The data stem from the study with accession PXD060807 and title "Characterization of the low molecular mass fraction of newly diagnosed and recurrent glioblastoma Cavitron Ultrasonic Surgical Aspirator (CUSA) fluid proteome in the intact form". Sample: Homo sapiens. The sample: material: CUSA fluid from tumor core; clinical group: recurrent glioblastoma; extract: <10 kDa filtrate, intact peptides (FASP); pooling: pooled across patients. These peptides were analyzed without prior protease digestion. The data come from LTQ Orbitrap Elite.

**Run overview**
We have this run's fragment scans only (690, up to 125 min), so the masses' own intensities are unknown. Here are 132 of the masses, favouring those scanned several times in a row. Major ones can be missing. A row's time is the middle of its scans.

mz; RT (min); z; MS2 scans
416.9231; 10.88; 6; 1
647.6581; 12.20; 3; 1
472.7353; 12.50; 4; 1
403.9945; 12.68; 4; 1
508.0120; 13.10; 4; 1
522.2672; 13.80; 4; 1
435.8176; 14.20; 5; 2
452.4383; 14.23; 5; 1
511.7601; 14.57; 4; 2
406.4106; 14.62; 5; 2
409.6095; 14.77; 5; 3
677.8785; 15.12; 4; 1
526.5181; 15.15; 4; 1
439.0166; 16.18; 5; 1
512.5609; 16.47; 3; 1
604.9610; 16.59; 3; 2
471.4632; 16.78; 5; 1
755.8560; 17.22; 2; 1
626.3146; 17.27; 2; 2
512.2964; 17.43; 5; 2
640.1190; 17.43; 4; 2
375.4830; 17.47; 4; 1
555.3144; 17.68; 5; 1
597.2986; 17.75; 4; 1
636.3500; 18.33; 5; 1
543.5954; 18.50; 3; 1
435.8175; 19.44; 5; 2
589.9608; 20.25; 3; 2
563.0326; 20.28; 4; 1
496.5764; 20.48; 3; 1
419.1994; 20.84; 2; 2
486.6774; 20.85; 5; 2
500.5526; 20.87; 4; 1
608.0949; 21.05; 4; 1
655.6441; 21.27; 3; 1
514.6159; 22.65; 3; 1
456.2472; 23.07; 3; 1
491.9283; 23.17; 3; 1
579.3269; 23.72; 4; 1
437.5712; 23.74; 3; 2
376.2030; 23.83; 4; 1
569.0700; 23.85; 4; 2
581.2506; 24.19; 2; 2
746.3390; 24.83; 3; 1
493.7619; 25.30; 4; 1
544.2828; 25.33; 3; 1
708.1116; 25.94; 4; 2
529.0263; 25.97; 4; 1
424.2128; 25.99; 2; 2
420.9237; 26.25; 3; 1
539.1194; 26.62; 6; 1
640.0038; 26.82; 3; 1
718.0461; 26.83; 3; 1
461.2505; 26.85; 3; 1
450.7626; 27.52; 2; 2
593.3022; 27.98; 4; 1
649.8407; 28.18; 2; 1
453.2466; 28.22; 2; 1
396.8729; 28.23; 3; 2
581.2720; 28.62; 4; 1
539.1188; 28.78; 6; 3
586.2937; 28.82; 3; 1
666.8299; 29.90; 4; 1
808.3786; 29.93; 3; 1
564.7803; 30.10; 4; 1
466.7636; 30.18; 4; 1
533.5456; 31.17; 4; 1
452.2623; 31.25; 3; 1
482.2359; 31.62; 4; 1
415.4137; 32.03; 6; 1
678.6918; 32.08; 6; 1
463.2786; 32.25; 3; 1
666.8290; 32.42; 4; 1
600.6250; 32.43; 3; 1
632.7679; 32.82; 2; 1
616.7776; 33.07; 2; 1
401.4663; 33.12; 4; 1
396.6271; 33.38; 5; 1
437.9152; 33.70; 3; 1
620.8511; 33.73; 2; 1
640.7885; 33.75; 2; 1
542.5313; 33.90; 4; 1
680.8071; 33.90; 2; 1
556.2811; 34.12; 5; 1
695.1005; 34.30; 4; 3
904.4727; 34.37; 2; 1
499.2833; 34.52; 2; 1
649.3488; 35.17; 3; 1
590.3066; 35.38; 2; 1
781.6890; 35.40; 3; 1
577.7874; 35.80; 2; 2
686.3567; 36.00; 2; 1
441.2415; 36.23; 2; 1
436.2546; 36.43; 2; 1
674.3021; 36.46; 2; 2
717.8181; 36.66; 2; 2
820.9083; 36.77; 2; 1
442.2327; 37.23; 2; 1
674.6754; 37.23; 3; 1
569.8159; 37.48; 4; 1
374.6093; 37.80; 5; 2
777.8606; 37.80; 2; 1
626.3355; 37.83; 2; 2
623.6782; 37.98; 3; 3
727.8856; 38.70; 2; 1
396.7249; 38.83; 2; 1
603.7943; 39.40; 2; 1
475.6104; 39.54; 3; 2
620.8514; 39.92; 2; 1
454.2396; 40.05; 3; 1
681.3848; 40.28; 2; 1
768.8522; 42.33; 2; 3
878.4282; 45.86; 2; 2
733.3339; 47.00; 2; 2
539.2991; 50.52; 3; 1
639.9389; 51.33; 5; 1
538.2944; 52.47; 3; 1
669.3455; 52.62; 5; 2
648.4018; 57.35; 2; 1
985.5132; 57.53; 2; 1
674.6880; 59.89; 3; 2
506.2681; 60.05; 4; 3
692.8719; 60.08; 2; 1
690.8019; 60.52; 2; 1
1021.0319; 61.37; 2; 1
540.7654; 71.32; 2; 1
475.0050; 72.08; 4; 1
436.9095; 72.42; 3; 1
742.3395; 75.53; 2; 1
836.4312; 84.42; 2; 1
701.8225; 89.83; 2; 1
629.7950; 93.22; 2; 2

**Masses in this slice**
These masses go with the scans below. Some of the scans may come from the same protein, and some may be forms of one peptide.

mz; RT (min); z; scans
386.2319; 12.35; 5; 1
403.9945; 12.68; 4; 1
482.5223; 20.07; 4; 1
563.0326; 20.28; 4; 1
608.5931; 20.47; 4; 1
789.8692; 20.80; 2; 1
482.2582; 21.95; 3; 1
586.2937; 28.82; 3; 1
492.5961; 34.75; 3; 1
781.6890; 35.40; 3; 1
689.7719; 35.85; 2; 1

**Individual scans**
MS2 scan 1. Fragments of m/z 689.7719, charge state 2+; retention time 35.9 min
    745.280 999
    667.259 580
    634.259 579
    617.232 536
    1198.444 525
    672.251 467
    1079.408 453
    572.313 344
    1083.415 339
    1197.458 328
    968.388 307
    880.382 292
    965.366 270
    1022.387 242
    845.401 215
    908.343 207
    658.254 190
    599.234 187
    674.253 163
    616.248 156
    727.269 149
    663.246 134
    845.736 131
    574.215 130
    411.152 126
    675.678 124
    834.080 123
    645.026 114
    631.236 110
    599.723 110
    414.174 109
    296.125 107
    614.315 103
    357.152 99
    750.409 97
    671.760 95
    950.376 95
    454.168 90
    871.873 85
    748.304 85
Interpretation: GNQGGGYGGGYDNY
Posterior probability: 99%
Annotated peaks: y2+ = 296.13, b4+ = 357.15, y3+ = 411.15, b5+ = 414.17, b6-NH3+ = 454.17, y4+ = 574.22, b7-H2O+ = 616.25, b7-NH3+ = 617.23, y5+ = 631.24, b7+ = 634.26, b8-NH3+ = 674.25, y7-H2O+ = 727.27, y7+ = 745.28, b9+ = 748.30, y8+ = 908.34, b11-H2O+ = 950.38, y9+ = 965.37, b11+ = 968.39, y10+ = 1022.39, y11+ = 1079.41, b12+ = 1083.42, b13+ = 1197.46

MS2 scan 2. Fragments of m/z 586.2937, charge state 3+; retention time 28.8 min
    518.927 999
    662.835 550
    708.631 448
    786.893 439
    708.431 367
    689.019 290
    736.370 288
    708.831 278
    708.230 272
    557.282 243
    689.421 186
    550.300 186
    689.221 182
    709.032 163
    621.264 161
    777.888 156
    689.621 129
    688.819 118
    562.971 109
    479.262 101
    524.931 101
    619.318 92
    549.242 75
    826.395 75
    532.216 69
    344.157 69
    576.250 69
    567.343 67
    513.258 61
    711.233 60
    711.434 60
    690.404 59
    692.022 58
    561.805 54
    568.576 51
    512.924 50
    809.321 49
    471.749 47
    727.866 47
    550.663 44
Interpretation: SPTFSDSTSAVKEKTAT
Posterior probability: 90%
Annotated peaks: y15+++ = 524.93, y16+++ = 557.28, y11++ = 561.81, y12++ = 619.32, y13++ = 662.84, y14++ = 736.37, y15-H2O++ = 777.89, y15++ = 786.89

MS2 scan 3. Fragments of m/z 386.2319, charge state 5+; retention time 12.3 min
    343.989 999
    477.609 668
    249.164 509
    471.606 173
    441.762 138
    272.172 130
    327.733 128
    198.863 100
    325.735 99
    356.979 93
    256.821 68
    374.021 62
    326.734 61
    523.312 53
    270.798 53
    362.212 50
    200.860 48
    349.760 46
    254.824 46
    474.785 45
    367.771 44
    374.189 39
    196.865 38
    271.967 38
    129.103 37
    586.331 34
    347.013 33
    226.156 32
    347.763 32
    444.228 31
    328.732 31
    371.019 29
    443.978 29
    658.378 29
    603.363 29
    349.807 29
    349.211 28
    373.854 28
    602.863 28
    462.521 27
Interpretation: SARLSAKPAPPKPEPKPR
Posterior probability: 75%
Alternatives: SARLSAKPAPPKPEPRPK 10%
Annotated peaks (first sequence): y4++ = 249.16, y2+ = 272.17, y9+++ = 349.21, y6++ = 362.21, b9++ = 441.76, y8++ = 474.79, b14+++ = 477.61, y9++ = 523.31, b6+ = 586.33, b12++ = 602.86, b12++ isotope = 603.36

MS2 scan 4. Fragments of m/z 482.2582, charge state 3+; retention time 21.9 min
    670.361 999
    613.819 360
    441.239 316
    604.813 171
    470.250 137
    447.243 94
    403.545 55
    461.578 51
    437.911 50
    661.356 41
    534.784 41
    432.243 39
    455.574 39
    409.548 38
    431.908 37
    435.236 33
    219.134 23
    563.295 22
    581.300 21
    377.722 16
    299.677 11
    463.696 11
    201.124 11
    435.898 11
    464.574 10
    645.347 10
Interpretation: HKGFKGVDAQGTLS
Posterior probability: 99%
Annotated peaks: y2-H2O+ = 201.12, y2+ = 219.13, b5++ = 299.68, b7++ = 377.72, b8++ = 435.24, b4+ = 470.25, b10++ = 534.78, b11++ = 563.30, y12-H2O++ = 581.30, b12-H2O++ = 604.81, b12++ = 613.82, y13-H2O++ = 645.35, b13-H2O++ = 661.36, b13++ = 670.36

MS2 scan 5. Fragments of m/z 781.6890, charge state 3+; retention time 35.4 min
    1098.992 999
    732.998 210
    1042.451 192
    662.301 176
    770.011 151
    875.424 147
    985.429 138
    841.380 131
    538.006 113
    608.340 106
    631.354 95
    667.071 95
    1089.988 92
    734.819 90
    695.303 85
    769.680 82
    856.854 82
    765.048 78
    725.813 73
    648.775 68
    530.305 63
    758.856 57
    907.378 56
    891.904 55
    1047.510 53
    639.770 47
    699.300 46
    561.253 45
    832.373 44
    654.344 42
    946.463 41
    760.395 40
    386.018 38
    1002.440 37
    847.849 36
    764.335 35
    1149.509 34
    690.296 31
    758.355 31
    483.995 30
Interpretation: KESSETPDQFM(ox)TADETRNLQ
Posterior probability: 99%
Annotated peaks: y4+ = 530.31, b5+ = 561.25, y5+ = 631.35, b11-H2O++ = 639.77, b11++ = 648.78, b6+ = 662.30, b12-H2O++ = 690.30, b12++ = 699.30, b13-H2O++ = 725.81, b13++ = 734.82, y6+ = 760.40, y14-H2O++ = 832.37, y14++ = 841.38, b15-H2O++ = 847.85, b15++ = 856.85, y7+ = 875.42, y15++ = 891.90, b16++ = 907.38, y8+ = 946.46, b17++ = 985.43, b9+ = 1002.44, b18++ = 1042.45, y9+ = 1047.51, b19-H2O++ = 1089.99, b19++ = 1098.99, b10+ = 1149.51

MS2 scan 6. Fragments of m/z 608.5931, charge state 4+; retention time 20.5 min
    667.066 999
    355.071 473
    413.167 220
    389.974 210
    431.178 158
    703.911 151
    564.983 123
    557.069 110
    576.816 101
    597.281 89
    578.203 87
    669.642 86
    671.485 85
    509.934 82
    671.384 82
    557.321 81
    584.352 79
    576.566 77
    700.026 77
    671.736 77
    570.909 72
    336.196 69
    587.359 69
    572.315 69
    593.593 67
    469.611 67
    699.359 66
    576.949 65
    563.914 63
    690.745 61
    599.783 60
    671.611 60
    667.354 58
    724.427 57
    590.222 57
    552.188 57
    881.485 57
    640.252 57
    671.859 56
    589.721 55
Interpretation: (ac)-ATSPQKSPSVPKSPTPKSPPSRK
Posterior probability: 60%
Alternatives: something unlisted 40%
Annotated peaks: y6++ = 336.20, y13+++ = 469.61, y5+ = 584.35, y6+ = 671.38, y13++ = 703.91

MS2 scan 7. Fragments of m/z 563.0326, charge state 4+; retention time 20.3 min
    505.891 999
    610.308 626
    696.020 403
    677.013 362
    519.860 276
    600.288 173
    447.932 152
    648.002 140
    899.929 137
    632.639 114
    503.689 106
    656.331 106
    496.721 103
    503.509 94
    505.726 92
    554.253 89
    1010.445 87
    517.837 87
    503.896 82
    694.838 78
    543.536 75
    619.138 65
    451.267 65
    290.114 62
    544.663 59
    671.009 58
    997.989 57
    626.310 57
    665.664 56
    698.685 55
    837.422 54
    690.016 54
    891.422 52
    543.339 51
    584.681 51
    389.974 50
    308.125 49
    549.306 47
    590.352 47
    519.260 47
Interpretation: YGSLPQKSHGRTQDENPVVH
Posterior probability: 99%
Annotated peaks: b3-H2O+ = 290.11, b3+ = 308.13, y4+ = 451.27, b14+++ = 519.26, b16+++ = 600.29, y16+++ = 610.31, y11++ = 626.31, b17+++ = 632.64, y17+++ = 648.00, b18+++ = 665.66, y18+++ = 677.01, y12++ = 694.84, y19+++ = 696.02, b19+++ = 698.69, b16-NH3++ = 891.42, b16++ = 899.93, b18++ = 997.99

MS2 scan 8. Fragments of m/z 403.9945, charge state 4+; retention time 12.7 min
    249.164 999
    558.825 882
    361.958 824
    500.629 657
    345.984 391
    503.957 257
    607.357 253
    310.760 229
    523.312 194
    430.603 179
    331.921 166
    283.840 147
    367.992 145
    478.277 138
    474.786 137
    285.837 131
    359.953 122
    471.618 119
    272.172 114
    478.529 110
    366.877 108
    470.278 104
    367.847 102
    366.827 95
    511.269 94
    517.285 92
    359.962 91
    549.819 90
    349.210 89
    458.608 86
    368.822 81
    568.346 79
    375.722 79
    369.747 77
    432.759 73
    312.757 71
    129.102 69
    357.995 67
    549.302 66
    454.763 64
Interpretation: LSAKPAPPKPEPKPR
Posterior probability: 75%
Alternatives: LSAKPAPPKPEPRPK 20%
Annotated peaks (first sequence): y4++ = 249.16, y2+ = 272.17, y9+++ = 349.21, y14++++ = 375.72, y13+++ = 471.62, y8++ = 474.79, y14+++ = 500.63, y9++ = 523.31, PPKPE internal = 549.30, b11-H2O++ = 549.82, b11++ = 558.83, b6+ = 568.35, b12++ = 607.36

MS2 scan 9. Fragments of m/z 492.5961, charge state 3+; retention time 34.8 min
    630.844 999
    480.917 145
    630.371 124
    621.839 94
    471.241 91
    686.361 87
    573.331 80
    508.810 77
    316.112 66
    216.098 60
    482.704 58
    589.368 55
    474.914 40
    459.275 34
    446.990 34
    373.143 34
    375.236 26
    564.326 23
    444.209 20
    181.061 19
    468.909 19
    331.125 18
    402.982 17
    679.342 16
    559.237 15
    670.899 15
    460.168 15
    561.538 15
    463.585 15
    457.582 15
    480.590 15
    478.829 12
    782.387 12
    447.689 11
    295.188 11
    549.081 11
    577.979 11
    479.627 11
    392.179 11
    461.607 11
Interpretation: SQDEVKAETIRSL
Posterior probability: 99%
Annotated peaks: b2+ = 216.10, y5++ = 295.19, b3+ = 331.13, y3+ = 375.24, b8++ = 444.21, y8++ = 459.28, b4+ = 460.17, y12+++ = 463.59, y9++ = 508.81, b5+ = 559.24, y10-H2O++ = 564.33, y10++ = 573.33, y5+ = 589.37, y11-H2O++ = 621.84, y11++ = 630.84, y12-NH3++ = 686.36

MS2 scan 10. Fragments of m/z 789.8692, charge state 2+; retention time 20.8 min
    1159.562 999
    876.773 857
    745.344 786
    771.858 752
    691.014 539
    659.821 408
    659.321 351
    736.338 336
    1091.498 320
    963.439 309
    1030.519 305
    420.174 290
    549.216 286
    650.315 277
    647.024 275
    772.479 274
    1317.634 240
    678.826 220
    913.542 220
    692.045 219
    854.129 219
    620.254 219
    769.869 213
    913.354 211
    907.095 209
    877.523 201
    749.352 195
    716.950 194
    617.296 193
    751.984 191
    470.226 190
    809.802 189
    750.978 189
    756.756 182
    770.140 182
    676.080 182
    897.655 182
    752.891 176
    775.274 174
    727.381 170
Interpretation: DASTLQSQKAEGTGDA
Posterior probability: 90%
Annotated peaks: y5+ = 420.17, b5-H2O+ = 470.23, y6+ = 549.22, y7+ = 620.25, b13-H2O++ = 650.32, b13++ = 659.32, b13++ isotope = 659.82, b14-H2O++ = 678.83, b15-H2O++ = 736.34, b15++ = 745.34, y10+ = 963.44, b10+ = 1030.52, y11+ = 1091.50, b11+ = 1159.56, b13+ = 1317.63

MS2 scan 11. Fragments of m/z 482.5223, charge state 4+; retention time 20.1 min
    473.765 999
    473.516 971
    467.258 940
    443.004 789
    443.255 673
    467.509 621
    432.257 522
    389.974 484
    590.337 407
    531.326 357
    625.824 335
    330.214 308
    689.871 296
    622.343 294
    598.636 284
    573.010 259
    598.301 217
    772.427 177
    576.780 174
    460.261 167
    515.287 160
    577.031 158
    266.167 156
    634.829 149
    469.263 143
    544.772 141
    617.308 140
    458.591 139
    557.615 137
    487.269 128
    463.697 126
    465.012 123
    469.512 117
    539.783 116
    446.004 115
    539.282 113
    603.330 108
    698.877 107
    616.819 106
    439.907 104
Interpretation: ASPKPAGLKESSDKVSRVA
Posterior probability: 90%
Annotated peaks: y5++ = 266.17, y6++ = 330.21, y4+ = 432.26, y17++++ = 443.00, y17++++ isotope = 443.26, y15+++ = 515.29, y5+ = 531.33, y10++ = 539.28, y10++ isotope = 539.78, y17+++ = 590.34, y11++ = 603.33, b13-H2O++ = 625.82, b13++ = 634.83, b14-H2O++ = 689.87, b14++ = 698.88, y15++ = 772.43

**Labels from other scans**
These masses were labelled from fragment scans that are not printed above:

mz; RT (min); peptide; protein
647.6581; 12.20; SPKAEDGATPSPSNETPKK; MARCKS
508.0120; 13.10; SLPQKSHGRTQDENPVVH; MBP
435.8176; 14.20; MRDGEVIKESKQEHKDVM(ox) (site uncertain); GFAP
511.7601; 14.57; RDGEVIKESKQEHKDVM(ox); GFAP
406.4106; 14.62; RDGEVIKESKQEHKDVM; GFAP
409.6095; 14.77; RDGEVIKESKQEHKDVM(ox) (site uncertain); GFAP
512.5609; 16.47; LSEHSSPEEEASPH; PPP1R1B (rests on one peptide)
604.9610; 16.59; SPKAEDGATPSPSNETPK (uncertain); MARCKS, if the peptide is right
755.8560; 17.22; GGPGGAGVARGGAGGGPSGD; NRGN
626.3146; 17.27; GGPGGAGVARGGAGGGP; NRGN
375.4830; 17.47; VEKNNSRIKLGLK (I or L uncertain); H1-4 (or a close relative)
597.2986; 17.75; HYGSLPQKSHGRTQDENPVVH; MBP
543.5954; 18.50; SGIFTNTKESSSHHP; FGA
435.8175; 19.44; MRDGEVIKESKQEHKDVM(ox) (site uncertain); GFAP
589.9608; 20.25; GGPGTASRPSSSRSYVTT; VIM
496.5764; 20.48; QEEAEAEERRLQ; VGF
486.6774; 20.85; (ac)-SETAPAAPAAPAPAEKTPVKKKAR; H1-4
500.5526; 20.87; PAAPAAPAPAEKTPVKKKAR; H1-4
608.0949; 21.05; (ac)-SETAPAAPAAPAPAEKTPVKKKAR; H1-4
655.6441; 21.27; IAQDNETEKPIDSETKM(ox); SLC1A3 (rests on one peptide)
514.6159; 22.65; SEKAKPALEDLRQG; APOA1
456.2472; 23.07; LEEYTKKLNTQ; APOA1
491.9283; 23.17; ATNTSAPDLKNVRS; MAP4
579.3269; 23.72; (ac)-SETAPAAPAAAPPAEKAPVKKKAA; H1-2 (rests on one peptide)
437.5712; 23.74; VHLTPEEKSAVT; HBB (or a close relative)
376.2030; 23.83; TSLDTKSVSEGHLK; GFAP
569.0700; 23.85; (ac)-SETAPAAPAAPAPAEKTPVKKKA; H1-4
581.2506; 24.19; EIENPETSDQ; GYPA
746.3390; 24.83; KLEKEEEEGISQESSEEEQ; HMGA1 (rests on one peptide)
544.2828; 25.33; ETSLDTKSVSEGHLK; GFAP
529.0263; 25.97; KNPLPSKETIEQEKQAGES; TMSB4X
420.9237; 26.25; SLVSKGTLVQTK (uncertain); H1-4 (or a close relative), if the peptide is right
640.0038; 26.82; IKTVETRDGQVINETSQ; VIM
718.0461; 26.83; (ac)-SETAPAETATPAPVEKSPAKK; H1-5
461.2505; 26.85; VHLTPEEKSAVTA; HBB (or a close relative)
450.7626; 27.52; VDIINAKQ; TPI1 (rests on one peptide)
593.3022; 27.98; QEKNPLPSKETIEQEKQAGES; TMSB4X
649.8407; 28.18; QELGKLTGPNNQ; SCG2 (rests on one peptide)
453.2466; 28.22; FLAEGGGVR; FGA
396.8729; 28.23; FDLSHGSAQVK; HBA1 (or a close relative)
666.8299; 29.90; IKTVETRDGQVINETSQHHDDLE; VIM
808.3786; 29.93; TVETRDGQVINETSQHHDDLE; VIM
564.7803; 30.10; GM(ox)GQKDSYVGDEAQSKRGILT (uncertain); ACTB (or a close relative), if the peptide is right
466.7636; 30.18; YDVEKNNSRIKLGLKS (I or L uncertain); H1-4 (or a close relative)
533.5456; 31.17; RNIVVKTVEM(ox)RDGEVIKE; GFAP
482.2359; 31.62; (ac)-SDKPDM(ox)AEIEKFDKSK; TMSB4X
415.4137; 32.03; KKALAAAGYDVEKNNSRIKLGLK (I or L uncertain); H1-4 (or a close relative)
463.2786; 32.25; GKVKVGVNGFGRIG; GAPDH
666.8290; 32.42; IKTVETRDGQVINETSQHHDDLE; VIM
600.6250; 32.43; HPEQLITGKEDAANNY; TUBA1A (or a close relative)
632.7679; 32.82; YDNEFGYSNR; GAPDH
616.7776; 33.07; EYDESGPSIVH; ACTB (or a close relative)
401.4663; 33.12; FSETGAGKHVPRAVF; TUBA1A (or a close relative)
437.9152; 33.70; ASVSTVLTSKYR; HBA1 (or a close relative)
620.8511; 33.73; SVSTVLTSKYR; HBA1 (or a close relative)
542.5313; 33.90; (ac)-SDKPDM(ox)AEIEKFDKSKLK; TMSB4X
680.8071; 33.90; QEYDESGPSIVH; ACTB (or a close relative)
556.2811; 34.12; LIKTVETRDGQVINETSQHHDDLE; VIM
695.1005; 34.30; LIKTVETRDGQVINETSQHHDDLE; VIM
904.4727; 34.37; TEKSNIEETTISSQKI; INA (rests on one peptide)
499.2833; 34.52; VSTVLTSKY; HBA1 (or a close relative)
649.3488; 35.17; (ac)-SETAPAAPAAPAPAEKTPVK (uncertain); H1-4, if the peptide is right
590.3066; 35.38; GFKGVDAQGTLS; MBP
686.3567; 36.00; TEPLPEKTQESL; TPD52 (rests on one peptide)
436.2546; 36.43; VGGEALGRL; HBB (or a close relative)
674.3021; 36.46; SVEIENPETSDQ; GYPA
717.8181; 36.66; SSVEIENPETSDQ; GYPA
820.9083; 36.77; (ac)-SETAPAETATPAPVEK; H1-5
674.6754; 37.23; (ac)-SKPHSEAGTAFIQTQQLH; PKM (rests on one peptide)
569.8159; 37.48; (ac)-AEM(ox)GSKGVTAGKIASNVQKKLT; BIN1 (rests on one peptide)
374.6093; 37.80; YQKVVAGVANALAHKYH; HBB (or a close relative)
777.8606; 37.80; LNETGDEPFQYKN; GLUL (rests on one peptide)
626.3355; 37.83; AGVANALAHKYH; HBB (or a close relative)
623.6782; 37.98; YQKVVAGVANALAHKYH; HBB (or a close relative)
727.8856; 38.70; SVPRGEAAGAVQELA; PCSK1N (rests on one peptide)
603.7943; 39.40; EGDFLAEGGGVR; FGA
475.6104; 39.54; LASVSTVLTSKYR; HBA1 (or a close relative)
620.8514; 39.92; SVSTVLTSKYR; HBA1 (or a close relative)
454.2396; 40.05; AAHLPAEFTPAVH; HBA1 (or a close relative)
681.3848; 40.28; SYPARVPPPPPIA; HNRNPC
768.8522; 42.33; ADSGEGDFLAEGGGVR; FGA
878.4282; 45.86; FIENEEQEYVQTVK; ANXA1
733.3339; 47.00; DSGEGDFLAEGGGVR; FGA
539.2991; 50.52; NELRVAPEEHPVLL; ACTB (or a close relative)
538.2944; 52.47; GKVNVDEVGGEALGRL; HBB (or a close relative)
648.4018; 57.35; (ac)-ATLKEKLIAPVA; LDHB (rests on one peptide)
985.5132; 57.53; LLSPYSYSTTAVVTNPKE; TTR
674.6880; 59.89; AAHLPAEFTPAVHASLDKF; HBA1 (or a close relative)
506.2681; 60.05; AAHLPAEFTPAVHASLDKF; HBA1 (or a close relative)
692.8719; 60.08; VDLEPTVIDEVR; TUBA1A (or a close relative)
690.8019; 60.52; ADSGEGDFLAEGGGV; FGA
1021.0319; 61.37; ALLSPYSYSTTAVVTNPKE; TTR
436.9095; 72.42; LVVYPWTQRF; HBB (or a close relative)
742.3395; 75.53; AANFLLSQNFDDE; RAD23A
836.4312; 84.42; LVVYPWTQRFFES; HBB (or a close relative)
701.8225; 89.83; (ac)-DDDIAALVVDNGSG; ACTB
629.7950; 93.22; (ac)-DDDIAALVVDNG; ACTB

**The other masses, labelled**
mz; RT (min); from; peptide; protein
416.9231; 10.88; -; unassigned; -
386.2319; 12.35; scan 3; SARLSAKPAPPKPEPKPR (uncertain); HMGN3, if the peptide is right
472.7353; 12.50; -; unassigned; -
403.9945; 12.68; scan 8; LSAKPAPPKPEPKPR (uncertain); HMGN3, if the peptide is right
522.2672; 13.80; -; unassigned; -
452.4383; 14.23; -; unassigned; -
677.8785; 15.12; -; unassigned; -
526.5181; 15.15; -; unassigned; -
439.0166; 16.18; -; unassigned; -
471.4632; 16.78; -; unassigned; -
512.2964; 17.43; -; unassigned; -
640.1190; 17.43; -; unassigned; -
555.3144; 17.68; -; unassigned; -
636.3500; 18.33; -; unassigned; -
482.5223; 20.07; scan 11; ASPKPAGLKESSDKVSRVA; MAP1B
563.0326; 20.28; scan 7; YGSLPQKSHGRTQDENPVVH; MBP
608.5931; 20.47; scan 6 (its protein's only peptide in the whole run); (ac)-ATSPQKSPSVPKSPTPKSPPSRK (uncertain); PARVA, if the peptide is right (rests on one peptide)
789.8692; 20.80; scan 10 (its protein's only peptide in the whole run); DASTLQSQKAEGTGDA; HMGN4 (rests on one peptide)
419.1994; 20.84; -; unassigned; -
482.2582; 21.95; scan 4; HKGFKGVDAQGTLS; MBP
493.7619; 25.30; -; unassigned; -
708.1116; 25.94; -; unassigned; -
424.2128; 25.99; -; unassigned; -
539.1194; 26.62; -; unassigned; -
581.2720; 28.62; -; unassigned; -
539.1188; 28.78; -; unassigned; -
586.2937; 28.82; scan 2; SPTFSDSTSAVKEKTAT; MAP1B
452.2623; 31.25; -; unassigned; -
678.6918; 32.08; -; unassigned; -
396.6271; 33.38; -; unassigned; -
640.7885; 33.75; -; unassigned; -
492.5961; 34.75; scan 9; SQDEVKAETIRSL; SYN1
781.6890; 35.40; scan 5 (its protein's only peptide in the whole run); KESSETPDQFM(ox)TADETRNLQ; CD44 (rests on one peptide)
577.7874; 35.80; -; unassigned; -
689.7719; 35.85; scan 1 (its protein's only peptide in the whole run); GNQGGGYGGGYDNY; HNRNPA2B1 (rests on one peptide)
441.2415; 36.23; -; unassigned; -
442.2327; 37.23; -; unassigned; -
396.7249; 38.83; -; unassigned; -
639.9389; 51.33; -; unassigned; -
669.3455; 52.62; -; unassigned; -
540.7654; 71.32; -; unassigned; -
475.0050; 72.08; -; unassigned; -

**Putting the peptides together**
- Scans 2 and 11: 2 peptides of Microtubule-associated protein 1B (MAP1B, P46821). These scans cover residues 1797-1813 and 2270-2288 of its 2468 residues.
- Scans 4 and 7: 2 peptides of Myelin basic protein (MBP, P02686). These scans cover residues 203-222 and 272-285 of its 304 residues.